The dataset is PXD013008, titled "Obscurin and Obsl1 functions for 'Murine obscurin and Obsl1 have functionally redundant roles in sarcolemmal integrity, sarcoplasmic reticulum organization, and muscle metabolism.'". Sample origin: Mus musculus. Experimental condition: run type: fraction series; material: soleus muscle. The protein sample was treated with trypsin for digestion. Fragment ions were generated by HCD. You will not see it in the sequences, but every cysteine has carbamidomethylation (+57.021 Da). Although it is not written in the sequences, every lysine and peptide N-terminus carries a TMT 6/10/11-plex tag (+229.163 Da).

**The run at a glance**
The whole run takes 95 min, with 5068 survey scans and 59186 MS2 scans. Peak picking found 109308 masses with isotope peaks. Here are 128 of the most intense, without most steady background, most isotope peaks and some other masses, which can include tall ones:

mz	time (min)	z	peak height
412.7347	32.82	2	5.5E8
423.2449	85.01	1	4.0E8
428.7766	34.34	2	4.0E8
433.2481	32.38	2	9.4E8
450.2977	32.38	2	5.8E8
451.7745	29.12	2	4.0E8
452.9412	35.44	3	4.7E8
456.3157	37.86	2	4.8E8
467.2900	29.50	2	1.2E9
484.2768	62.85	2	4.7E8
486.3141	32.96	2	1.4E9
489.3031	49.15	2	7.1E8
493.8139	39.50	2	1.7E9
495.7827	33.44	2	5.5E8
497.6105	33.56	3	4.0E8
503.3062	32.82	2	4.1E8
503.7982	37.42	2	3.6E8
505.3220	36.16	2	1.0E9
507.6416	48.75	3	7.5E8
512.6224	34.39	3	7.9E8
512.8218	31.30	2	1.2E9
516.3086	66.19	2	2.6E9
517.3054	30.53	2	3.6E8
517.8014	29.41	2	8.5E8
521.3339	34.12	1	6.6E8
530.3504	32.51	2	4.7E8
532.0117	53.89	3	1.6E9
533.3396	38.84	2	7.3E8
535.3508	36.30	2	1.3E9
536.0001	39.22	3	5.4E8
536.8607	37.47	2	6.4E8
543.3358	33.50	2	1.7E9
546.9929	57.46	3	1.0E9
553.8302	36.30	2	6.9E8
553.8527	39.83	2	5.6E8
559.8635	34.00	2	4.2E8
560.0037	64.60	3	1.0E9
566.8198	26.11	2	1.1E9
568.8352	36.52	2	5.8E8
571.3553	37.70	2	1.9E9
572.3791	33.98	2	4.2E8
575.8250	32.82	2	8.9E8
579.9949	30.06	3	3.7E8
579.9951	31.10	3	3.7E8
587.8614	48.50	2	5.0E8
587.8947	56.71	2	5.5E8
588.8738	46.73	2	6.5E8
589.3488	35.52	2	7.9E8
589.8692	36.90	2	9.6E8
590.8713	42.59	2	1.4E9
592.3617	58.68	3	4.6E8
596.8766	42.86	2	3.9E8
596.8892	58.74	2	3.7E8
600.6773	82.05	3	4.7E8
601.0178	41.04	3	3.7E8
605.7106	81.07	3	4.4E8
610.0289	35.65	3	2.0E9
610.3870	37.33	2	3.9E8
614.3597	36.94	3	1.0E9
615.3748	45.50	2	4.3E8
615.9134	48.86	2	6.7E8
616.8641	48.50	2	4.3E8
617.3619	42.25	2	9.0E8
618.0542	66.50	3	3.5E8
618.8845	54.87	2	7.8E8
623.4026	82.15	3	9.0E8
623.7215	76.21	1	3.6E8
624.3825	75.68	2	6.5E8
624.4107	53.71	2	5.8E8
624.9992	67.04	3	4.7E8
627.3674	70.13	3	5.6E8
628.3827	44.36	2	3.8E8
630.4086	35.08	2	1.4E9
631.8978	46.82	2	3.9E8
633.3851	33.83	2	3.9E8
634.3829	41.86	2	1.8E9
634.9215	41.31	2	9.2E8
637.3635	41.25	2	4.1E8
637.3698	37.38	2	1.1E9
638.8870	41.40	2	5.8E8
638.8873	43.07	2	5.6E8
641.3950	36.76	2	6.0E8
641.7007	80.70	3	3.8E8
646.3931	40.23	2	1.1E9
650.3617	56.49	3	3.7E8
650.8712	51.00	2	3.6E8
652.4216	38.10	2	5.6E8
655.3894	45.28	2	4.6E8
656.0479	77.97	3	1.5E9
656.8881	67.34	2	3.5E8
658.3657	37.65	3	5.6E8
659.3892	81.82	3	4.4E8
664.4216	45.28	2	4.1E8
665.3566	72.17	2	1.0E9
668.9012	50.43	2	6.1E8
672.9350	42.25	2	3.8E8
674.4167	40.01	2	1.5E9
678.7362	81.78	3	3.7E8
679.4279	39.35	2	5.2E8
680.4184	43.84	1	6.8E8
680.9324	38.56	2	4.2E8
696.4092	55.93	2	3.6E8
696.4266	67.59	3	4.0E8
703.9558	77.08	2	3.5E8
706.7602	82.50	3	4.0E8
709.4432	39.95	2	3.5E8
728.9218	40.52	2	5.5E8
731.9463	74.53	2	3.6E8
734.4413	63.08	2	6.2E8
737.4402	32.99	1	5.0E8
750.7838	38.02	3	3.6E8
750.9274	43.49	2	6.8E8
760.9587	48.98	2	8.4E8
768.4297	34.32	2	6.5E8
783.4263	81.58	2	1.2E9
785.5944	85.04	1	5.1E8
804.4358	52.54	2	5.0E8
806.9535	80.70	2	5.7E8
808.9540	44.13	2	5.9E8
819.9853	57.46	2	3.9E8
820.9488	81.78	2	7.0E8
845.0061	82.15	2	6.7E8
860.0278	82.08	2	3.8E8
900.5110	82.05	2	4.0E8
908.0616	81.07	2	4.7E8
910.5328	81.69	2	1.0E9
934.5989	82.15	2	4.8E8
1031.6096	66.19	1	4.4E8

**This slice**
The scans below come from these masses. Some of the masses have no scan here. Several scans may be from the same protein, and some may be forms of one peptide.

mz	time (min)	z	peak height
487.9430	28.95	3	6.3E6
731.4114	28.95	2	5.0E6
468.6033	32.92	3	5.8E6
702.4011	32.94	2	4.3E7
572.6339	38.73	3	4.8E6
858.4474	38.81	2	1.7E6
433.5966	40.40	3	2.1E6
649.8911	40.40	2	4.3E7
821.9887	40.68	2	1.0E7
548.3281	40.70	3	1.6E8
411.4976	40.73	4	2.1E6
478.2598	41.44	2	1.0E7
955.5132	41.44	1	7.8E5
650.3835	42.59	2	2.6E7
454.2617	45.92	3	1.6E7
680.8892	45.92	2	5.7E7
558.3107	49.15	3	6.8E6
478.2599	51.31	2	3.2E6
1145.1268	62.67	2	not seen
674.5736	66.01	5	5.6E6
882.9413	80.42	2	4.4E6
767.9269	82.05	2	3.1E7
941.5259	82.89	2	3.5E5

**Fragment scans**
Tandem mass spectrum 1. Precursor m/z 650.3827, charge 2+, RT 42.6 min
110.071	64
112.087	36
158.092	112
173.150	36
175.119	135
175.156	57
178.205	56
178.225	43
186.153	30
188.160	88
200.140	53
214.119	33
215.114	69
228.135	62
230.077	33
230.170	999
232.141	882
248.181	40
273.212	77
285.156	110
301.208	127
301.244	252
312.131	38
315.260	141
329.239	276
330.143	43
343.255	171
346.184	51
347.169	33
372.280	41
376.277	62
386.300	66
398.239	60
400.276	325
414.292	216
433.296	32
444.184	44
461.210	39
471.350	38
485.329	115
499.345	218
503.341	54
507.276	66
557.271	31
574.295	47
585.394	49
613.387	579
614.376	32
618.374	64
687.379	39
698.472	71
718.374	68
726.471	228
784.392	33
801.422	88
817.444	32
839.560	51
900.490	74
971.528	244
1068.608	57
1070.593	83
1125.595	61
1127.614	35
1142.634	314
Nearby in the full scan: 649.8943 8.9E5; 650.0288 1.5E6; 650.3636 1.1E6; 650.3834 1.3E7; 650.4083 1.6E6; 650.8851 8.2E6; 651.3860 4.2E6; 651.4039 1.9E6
Assignment: VAVNILNN(+0.98)GR
Confidence: confident
Protein: Very long-chain specific acyl-CoA dehydrogenase, mitochondrial (Acadvl, P50544)
Identified fragments: 175.119 y1; 232.141 y2; 347.169 y3; 461.210 y4; 574.295 y5; 687.379 y6; 801.422 y7; 900.490 y8; 971.528 y9; 329.239 b1; 400.276 b2; 499.345 b3; 613.387 b4; 726.471 b5; 839.560 b6; 158.092 y1-17; 215.114 y2-17; 330.143 y3-17; 444.184 y4-17; 557.271 y5-17; 784.392 y7-17; 301.244 a1; 372.280 a2; 471.350 a3; 585.394 a4; 698.472 a5; 200.140 internal NI-28; 214.119 internal VN; 228.135 internal NI; 230.077 internal NN(+0.98); 285.156 internal AVN; 398.239 internal AVNI; 112.087 immonium R-17; 230.170 tag ion

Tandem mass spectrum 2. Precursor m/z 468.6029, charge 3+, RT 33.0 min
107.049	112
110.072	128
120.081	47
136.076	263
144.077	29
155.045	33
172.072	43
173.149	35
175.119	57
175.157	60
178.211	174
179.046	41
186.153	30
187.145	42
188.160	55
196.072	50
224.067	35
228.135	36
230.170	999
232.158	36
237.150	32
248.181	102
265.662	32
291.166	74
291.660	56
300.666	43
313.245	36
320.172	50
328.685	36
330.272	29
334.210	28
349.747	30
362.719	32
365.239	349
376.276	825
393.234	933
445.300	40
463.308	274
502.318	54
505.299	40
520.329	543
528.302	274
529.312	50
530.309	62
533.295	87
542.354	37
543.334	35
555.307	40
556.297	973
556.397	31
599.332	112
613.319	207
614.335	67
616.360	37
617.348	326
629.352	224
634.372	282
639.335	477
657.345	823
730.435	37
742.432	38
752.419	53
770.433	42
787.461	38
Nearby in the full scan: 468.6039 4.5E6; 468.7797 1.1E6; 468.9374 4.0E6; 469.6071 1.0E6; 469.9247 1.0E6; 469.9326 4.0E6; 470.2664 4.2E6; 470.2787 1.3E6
Assignment: YYTLNGSK
Confidence: confident
Protein: Very long-chain specific acyl-CoA dehydrogenase, mitochondrial (Acadvl, P50544)
Identified fragments: 376.276 y1; 463.308 y2; 232.158 y2^2; 520.329 y3; 634.372 y4; 393.234 b1; 556.297 b2; 657.345 b3; 770.433 b4; 445.300 y2-18; 502.318 y3-18; 616.360 y4-18; 617.348 y4-17; 730.435 y5-17; 639.335 b3-18; 752.419 b4-18; 365.239 a1; 528.302 a2; 629.352 a3; 742.432 a4; 144.077 internal NG-28; 172.072 internal NG; 228.135 internal LN; 136.076 immonium Y; 230.170 tag ion

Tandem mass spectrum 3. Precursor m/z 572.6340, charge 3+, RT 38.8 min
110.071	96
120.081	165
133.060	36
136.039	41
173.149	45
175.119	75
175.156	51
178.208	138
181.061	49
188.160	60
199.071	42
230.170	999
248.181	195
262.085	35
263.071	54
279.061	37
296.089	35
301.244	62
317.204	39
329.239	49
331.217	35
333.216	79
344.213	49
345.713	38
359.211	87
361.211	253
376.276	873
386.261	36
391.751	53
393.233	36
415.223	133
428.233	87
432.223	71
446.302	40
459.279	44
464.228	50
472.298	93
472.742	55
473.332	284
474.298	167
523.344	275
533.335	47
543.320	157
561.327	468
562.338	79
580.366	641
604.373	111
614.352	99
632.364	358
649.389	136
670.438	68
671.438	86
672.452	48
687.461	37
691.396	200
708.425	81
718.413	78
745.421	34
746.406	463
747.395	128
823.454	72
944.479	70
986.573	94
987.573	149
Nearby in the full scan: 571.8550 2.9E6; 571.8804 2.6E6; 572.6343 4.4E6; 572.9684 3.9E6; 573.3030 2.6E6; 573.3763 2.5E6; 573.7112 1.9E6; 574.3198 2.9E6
Assignment: MLSANM(+15.99)DQGFK
Confidence: confident
Protein: Very long-chain specific acyl-CoA dehydrogenase, mitochondrial (Acadvl, P50544)
Identified fragments: 376.276 y1; 523.344 y2; 580.366 y3; 708.425 y4; 823.454 y5; 361.211 b1; 474.298 b2; 561.327 b3; 632.364 b4; 746.406 b5; 691.396 y4-17; 543.320 b3-18; 614.352 b4-18; 333.216 a1; 446.302 a2; 533.335 a3; 604.373 a4; 718.413 a5; 262.085 internal NM(+15.99); 263.071 internal M(+15.99)D; 120.081 immonium F; 230.170 tag ion

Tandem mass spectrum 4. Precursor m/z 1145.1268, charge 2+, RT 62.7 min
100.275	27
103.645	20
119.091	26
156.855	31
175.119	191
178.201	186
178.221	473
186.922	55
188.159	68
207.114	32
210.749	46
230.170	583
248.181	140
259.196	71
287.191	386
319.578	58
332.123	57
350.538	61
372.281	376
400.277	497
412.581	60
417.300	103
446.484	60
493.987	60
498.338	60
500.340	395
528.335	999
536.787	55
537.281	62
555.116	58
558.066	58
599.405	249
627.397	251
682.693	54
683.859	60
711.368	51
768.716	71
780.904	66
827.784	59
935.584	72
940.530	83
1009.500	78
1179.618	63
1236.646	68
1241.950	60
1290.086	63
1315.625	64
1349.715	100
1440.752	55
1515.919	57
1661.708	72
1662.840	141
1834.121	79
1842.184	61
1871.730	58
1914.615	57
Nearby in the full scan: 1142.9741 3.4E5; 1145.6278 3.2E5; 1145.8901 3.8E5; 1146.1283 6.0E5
Assignment: GLQVPSELGGLGLSNTQYAR
Confidence: confident
Protein: Very long-chain specific acyl-CoA dehydrogenase, mitochondrial (Acadvl, P50544)
Identified fragments: 175.119 y1; 537.281 y4; 1009.500 y9; 1179.618 y11; 1236.646 y12; 1349.715 y13; 1662.840 y16; 287.191 b1; 400.277 b2; 528.335 b3; 627.397 b4; 940.530 b7; 259.196 a1; 372.281 a2; 500.340 a3; 599.405 a4; 230.170 tag ion

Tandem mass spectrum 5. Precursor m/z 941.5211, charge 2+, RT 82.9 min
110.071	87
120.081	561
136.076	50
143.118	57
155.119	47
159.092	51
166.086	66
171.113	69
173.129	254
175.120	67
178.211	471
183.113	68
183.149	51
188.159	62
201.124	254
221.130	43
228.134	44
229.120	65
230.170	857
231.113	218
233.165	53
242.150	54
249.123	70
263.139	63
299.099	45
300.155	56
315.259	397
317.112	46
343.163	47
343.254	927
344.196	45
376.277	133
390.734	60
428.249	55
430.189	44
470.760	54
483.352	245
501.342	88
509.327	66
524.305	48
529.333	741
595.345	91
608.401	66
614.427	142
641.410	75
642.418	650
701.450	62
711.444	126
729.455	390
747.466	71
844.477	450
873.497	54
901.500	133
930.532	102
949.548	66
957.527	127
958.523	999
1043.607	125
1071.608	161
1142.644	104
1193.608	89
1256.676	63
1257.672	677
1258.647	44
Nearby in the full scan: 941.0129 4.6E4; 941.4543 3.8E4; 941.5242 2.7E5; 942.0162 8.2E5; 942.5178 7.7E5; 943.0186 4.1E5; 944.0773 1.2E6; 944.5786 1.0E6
Assignment: IWISNGGLADIFTVF
Confidence: confident
Protein: Very long-chain specific acyl-CoA dehydrogenase, mitochondrial (Acadvl, P50544)
Identified fragments: 166.086 y1; 343.254 b1; 529.333 b2; 642.418 b3; 729.455 b4; 957.527 b7; 1256.676 b10; 711.444 b4-18; 315.259 a1; 501.342 a2; 614.427 a3; 701.450 a4; 228.134 internal GGL; 242.150 internal GLA; 300.155 internal LAD; 120.081 immonium F; 159.092 immonium W; 230.170 tag ion

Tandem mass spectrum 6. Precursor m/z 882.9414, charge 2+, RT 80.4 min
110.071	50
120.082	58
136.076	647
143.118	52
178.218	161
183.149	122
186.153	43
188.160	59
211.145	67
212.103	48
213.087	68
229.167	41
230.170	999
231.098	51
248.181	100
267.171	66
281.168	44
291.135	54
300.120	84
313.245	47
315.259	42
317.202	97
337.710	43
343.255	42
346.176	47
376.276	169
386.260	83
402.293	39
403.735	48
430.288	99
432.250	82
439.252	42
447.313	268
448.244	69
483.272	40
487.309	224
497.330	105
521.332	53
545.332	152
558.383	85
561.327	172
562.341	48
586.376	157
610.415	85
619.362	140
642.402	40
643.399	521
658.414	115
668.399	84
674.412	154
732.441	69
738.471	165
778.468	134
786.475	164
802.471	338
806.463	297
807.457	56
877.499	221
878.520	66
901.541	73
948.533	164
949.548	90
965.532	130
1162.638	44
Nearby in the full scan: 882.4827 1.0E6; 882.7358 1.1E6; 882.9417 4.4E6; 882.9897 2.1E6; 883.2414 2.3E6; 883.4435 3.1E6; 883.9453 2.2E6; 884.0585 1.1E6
Assignment: M(+15.99)AILQYVTESMAY
Confidence: tentative
Protein: Very long-chain specific acyl-CoA dehydrogenase, mitochondrial (Acadvl, P50544), if the peptide is right
Identified fragments: 448.244 b2; 561.327 b3; 674.412 b4; 802.471 b5; 965.532 b6; 497.330 b3-64; 610.415 b4-64; 738.471 b5-64; 901.541 b6-64; 136.076 immonium Y; 230.170 tag ion

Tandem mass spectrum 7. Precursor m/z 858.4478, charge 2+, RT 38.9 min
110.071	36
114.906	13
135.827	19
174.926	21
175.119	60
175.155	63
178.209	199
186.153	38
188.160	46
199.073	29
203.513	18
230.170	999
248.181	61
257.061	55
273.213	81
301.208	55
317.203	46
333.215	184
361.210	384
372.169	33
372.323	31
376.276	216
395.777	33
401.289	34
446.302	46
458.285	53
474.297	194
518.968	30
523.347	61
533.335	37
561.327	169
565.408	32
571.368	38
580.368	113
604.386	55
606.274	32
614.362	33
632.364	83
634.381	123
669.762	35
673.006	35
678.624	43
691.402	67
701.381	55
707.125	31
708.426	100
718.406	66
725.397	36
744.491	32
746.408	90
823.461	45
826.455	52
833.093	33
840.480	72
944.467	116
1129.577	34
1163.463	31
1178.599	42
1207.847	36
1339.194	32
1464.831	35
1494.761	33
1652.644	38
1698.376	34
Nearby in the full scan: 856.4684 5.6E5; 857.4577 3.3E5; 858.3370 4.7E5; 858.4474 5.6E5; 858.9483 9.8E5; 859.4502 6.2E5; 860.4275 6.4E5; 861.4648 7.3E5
The same neutral mass as scan 3, in a different charge state and at about the same time. Shared peaks include that scan's b3, b4, b5, y1, y2, y3, y4 and y5.
Assignment: MLSANM(+15.99)DQGFK
Confidence: confident
Protein: Very long-chain specific acyl-CoA dehydrogenase, mitochondrial (Acadvl, P50544)
Identified fragments: 376.276 y1; 523.347 y2; 580.368 y3; 708.426 y4; 823.461 y5; 361.210 b1; 474.297 b2; 561.327 b3; 632.364 b4; 746.408 b5; 691.402 y4-17; 1178.599 y9-64; 614.362 b4-18; 944.467 b7-64; 333.215 a1; 446.302 a2; 533.335 a3; 826.455 precursor-64^2; 230.170 tag ion

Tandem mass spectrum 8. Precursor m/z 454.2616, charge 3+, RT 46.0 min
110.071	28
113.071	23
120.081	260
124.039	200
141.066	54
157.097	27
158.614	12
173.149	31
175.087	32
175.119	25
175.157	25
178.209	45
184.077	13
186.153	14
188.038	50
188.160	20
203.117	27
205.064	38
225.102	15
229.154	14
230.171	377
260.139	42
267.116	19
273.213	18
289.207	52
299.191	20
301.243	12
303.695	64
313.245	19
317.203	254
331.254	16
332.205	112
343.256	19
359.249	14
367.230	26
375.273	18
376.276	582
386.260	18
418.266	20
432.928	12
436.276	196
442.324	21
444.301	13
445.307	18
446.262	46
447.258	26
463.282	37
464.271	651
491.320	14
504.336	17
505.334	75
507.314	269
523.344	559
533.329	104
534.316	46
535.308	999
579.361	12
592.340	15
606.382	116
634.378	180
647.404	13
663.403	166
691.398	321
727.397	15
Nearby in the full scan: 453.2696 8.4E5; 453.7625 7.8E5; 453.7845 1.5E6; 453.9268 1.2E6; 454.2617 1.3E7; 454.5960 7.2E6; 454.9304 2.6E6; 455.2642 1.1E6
Assignment: SFAVGM(+15.99)FK
Confidence: confident
Protein: Very long-chain specific acyl-CoA dehydrogenase, mitochondrial (Acadvl, P50544)
Identified fragments: 376.276 y1; 523.344 y2; 727.397 y4; 317.203 b1; 464.271 b2; 535.308 b3; 634.378 b4; 691.398 b5; 359.249 y1-17; 505.334 y2-18; 446.262 b2-18; 289.207 a1; 436.276 a2; 507.314 a3; 606.382 a4; 663.403 a5; 432.928 precursor-64^3; 157.097 internal VG; 205.064 internal GM(+15.99); 120.081 immonium F; 230.171 tag ion

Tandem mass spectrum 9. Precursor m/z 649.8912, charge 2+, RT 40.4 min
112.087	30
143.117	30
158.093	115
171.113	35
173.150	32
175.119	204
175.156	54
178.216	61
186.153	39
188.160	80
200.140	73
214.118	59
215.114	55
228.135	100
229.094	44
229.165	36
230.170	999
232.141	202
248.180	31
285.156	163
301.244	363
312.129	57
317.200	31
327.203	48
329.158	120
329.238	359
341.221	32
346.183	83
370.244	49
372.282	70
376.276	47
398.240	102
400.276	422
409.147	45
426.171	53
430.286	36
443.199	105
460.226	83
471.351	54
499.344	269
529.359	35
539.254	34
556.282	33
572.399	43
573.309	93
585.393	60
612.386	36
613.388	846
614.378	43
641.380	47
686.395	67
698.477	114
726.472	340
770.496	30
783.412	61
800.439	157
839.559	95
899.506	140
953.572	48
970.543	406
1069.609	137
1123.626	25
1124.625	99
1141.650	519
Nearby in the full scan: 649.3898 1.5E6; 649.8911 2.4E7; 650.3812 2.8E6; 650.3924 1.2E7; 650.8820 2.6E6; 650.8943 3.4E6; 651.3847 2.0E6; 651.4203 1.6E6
Compared with scan 1, the neutral mass is about 0.98 Da lighter. Recurring here: scan 1's b1, b2, b3, b4, b5, b6, y1 and y2. Shifted by that mass: scan 1's y3 to 346.183, y4 to 460.226, y5 to 573.309, y6 to 686.395, y7 to 800.439.
Assignment: VAVNILNNGR
Confidence: confident
Protein: Very long-chain specific acyl-CoA dehydrogenase, mitochondrial (Acadvl, P50544)
Identified fragments: 175.119 y1; 232.141 y2; 346.183 y3; 460.226 y4; 573.309 y5; 686.395 y6; 800.439 y7; 899.506 y8; 970.543 y9; 329.238 b1; 400.276 b2; 499.344 b3; 613.388 b4; 726.472 b5; 839.559 b6; 158.093 y1-17; 215.114 y2-17; 329.158 y3-17; 443.199 y4-17; 556.282 y5-17; 783.412 y7-17; 301.244 a1; 372.282 a2; 471.351 a3; 585.393 a4; 698.477 a5; 641.380 precursor-17^2; 143.117 internal AV-28; 171.113 internal AV; 200.140 internal NI-28; 214.118 internal VN; 228.135 internal NI; 229.094 internal NN; 285.156 internal AVN; 327.203 internal VNI; 341.221 internal NIL; 398.240 internal AVNI; 112.087 immonium R-17; 230.170 tag ion

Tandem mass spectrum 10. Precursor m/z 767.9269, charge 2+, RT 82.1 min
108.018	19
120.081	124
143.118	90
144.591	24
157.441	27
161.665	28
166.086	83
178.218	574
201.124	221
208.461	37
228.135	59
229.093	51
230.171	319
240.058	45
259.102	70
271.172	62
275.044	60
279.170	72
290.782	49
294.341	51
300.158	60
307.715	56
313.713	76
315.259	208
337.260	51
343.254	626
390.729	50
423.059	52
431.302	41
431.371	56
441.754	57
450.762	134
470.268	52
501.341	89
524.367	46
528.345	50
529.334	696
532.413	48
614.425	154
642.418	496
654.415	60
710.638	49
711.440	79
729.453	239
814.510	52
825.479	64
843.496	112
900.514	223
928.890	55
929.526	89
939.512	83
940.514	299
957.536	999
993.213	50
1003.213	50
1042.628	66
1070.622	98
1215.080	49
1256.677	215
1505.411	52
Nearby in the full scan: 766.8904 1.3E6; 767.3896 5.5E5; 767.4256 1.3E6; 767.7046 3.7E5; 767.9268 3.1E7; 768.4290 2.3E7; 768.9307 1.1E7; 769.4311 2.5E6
Against scan 5, this peptide measures about 347.19 Da lighter. Recurring here: that scan's b1, b2, b3, b4, b7, b10 and y1.
Assignment: IWISNGGLADIF
Confidence: confident
Protein: Very long-chain specific acyl-CoA dehydrogenase, mitochondrial (Acadvl, P50544)
Identified fragments: 166.086 y1; 279.170 y2; 343.254 b1; 529.334 b2; 642.418 b3; 729.453 b4; 843.496 b5; 900.514 b6; 957.536 b7; 1070.622 b8; 1256.677 b10; 711.440 b4-18; 825.479 b5-18; 940.514 b7-17; 315.259 a1; 501.341 a2; 614.425 a3; 1042.628 a8; 201.124 internal IS; 228.135 internal GGL; 229.093 internal NGG; 259.102 internal SNG; 300.158 internal LAD; 120.081 immonium F; 230.171 tag ion

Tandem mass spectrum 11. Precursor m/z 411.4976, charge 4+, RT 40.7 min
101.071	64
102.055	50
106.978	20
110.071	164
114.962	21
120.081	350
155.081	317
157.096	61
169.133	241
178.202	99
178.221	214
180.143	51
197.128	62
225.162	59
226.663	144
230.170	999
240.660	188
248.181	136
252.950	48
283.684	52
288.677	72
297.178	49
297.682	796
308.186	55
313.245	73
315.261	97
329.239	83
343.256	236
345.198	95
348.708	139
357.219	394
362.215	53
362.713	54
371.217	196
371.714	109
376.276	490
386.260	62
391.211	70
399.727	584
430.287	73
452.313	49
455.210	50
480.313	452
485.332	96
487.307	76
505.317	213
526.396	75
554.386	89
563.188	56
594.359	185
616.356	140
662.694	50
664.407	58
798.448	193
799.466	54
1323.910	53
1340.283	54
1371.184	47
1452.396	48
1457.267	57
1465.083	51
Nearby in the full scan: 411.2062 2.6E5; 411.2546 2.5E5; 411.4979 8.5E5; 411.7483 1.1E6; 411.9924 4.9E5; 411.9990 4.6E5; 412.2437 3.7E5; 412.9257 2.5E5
Assignment: IHNFGVIQEK
Confidence: confident
Protein: Very long-chain specific acyl-CoA dehydrogenase, mitochondrial (Acadvl, P50544)
Identified fragments: 376.276 y1; 505.317 y2; 343.256 b1; 480.313 b2; 240.660 b2^2; 594.359 b3; 297.682 b3^2; 371.217 b4^2; 798.448 b5; 399.727 b5^2; 487.307 y2-18; 616.356 y3-17; 308.186 y3-18^2; 288.677 b3-18^2; 362.215 b4-18^2; 391.211 b5-17^2; 315.261 a1; 157.096 internal GV; 101.071 immonium Q; 102.055 immonium E; 110.071 immonium H; 120.081 immonium F; 230.170 tag ion

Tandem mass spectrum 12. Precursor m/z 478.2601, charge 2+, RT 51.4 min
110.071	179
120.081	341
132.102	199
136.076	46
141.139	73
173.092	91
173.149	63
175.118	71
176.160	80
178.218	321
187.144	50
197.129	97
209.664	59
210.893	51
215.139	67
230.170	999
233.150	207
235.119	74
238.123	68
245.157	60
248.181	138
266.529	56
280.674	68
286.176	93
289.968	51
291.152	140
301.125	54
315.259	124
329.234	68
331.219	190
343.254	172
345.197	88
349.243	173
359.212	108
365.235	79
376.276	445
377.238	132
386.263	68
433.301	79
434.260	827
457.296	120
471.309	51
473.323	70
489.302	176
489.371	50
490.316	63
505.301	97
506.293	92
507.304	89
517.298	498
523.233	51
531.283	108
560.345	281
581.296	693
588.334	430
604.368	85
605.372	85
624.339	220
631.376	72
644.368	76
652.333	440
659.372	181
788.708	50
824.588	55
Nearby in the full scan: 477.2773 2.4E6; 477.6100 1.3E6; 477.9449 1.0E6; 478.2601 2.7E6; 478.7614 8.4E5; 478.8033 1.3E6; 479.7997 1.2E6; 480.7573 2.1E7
Assignment: FGM(+15.99)AATL
Confidence: confident
Protein: Very long-chain specific acyl-CoA dehydrogenase, mitochondrial (Acadvl, P50544)
Identified fragments: 132.102 y1; 233.150 y2; 377.238 b1; 434.260 b2; 581.296 b3; 652.333 b4; 215.139 y2-18; 286.176 y3-18; 517.298 b3-64; 588.334 b4-64; 659.372 b5-64; 349.243 a1; 624.339 a4; 120.081 immonium F; 230.170 tag ion

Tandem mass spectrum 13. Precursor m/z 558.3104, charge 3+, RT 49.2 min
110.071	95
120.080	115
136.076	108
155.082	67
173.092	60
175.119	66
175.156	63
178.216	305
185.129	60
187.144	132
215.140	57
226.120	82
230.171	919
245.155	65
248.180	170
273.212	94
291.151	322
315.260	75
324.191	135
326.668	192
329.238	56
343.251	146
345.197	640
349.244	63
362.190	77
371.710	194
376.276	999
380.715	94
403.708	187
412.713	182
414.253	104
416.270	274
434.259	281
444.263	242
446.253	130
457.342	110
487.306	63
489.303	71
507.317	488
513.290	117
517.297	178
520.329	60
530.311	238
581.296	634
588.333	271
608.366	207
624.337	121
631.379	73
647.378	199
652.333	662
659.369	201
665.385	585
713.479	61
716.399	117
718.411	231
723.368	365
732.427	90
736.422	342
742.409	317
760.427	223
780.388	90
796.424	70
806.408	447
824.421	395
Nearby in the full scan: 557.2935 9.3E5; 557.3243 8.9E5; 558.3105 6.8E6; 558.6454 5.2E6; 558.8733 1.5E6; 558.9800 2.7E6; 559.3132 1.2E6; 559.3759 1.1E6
Relative to scan 12, the neutral mass is about 717.40 Da heavier. The peaks in common include scan 12's b2, b3 and b4.
Assignment: FGM(+15.99)AATLAGTMK
Confidence: confident
Protein: Very long-chain specific acyl-CoA dehydrogenase, mitochondrial (Acadvl, P50544)
Identified fragments: 376.276 y1; 507.317 y2; 608.366 y3; 665.385 y4; 736.422 y5; 434.259 b2; 581.296 b3; 652.333 b4; 723.368 b5; 824.421 b6; 489.303 y2-18; 647.378 y4-18; 324.191 y4-18^2; 718.411 y5-18; 517.297 b3-64; 588.333 b4-64; 659.369 b5-64; 806.408 b6-18; 349.244 a1; 624.337 a4; 796.424 a6; 155.082 internal AT-18; 173.092 internal AT; 185.129 internal LA; 187.144 internal TL-28; 215.140 internal TL; 120.080 immonium F; 230.171 tag ion

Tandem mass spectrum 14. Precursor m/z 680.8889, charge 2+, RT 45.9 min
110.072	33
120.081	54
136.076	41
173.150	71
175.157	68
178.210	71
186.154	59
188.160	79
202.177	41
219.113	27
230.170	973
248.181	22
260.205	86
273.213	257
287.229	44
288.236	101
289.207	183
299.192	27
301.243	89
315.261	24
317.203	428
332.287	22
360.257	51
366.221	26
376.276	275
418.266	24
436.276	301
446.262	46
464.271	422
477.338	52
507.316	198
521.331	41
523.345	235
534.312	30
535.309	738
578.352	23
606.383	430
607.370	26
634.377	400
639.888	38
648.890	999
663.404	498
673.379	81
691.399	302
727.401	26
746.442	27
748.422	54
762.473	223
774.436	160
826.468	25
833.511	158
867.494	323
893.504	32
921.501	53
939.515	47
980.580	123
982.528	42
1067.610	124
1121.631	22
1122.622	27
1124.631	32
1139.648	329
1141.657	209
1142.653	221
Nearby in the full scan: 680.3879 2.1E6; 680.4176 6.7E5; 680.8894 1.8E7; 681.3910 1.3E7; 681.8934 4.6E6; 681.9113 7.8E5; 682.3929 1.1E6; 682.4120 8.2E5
The same neutral mass as scan 8, in a different charge state and at about the same time. Recurring here: that scan's b1, b2, b3, b4, b5, y1, y2 and y4.
Assignment: SFAVGM(+15.99)FK
Confidence: confident
Protein: Very long-chain specific acyl-CoA dehydrogenase, mitochondrial (Acadvl, P50544)
Identified fragments: 376.276 y1; 523.345 y2; 727.401 y4; 826.468 y5; 317.203 b1; 464.271 b2; 535.309 b3; 634.377 b4; 691.399 b5; 762.473 y5-64; 833.511 y6-64; 980.580 y7-64; 446.262 b2-18; 774.436 b6-64; 921.501 b7-64; 289.207 a1; 436.276 a2; 507.316 a3; 606.383 a4; 663.404 a5; 648.890 precursor-64^2; 120.081 immonium F; 230.170 tag ion

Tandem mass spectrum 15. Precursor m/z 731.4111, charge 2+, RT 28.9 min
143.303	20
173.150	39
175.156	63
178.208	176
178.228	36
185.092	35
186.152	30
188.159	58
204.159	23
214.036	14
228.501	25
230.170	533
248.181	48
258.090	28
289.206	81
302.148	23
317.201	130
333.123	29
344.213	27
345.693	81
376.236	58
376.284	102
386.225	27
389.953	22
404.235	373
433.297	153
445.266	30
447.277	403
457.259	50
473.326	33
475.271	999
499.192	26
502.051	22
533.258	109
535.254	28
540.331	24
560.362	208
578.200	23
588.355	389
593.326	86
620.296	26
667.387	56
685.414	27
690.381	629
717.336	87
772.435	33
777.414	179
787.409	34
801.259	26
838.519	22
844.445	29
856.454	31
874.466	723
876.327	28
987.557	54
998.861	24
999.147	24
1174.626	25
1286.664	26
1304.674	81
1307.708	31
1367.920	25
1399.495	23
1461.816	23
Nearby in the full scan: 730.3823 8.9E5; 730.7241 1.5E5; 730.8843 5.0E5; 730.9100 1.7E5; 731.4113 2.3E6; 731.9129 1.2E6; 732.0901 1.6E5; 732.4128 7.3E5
Assignment: SSAIPSPCGK
Confidence: confident
Protein: Very long-chain specific acyl-CoA dehydrogenase, mitochondrial (Acadvl, P50544)
Identified fragments: 433.297 y2; 593.326 y3; 690.381 y4; 777.414 y5; 874.466 y6; 987.557 y7; 317.201 b1; 404.235 b2; 475.271 b3; 588.355 b4; 685.414 b5; 772.435 b6; 856.454 y6-18; 386.225 b2-18; 457.259 b3-18; 289.206 a1; 376.236 a2; 447.277 a3; 560.362 a4; 1461.816 precursor; 185.092 internal PS; 258.090 internal PC; 230.170 tag ion

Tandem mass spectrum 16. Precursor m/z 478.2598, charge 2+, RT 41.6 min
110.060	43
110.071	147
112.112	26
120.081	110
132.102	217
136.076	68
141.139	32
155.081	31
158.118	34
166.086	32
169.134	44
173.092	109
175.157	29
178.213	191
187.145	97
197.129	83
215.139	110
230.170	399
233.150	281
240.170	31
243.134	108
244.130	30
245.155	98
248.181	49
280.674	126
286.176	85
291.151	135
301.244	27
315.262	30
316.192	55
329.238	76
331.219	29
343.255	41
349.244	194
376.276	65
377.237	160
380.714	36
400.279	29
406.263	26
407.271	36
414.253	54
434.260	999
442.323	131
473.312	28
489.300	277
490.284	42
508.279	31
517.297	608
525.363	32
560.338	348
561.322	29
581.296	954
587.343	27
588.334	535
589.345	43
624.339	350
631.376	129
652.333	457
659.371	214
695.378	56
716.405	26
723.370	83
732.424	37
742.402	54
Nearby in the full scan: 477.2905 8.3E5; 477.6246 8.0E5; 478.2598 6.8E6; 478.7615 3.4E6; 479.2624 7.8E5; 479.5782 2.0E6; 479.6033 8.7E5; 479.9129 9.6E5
The same precursor as scan 12, but 10 min earlier. Shared peaks include that scan's b1, b2, b3, b4, y1 and y2.
Assignment: FGM(+15.99)AATL
Confidence: confident
Protein: Very long-chain specific acyl-CoA dehydrogenase, mitochondrial (Acadvl, P50544)
Identified fragments: 132.102 y1; 233.150 y2; 377.237 b1; 434.260 b2; 581.296 b3; 652.333 b4; 723.370 b5; 215.139 y2-18; 286.176 y3-18; 517.297 b3-64; 588.334 b4-64; 659.371 b5-64; 349.244 a1; 406.263 a2; 624.339 a4; 695.378 a5; 155.081 internal AT-18; 173.092 internal AT; 244.130 internal AAT; 120.081 immonium F; 230.170 tag ion

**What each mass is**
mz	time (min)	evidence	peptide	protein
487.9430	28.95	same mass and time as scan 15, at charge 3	SSAIPSPCGK	Acadvl
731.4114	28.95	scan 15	SSAIPSPCGK	Acadvl
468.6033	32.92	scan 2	YYTLNGSK	Acadvl
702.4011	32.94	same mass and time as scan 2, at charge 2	YYTLNGSK	Acadvl
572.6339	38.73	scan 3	MLSANM(+15.99)DQGFK	Acadvl
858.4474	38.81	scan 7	MLSANM(+15.99)DQGFK	Acadvl
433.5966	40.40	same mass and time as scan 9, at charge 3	VAVNILNNGR	Acadvl
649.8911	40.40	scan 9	VAVNILNNGR	Acadvl
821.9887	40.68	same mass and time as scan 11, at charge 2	IHNFGVIQEK	Acadvl
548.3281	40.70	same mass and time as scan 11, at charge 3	IHNFGVIQEK	Acadvl
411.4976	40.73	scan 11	IHNFGVIQEK	Acadvl
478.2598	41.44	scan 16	FGM(+15.99)AATL	Acadvl
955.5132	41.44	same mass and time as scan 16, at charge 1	FGM(+15.99)AATL	Acadvl
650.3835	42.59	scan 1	VAVNILNN(+0.98)GR	Acadvl
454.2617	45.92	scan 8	SFAVGM(+15.99)FK	Acadvl
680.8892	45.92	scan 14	SFAVGM(+15.99)FK	Acadvl
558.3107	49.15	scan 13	FGM(+15.99)AATLAGTMK	Acadvl
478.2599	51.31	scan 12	FGM(+15.99)AATL	Acadvl
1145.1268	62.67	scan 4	GLQVPSELGGLGLSNTQYAR	Acadvl
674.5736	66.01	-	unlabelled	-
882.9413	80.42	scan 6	M(+15.99)AILQYVTESMAY (only a guess)	Acadvl, if the peptide is right
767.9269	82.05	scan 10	IWISNGGLADIF	Acadvl
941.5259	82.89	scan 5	IWISNGGLADIFTVF	Acadvl

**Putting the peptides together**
- Scans 1, 2, 3, 4, 5, 7, 8, 9, 10, 11, 12, 13, 14, 15 and 16: 11 peptides of Very long-chain specific acyl-CoA dehydrogenase, mitochondrial (Acadvl, P50544). These scans cover residues 73-80, 144-163, 231-263, 333-354, 374-383 and 400-410 of its 656 residues. Scan 6 may belong here too.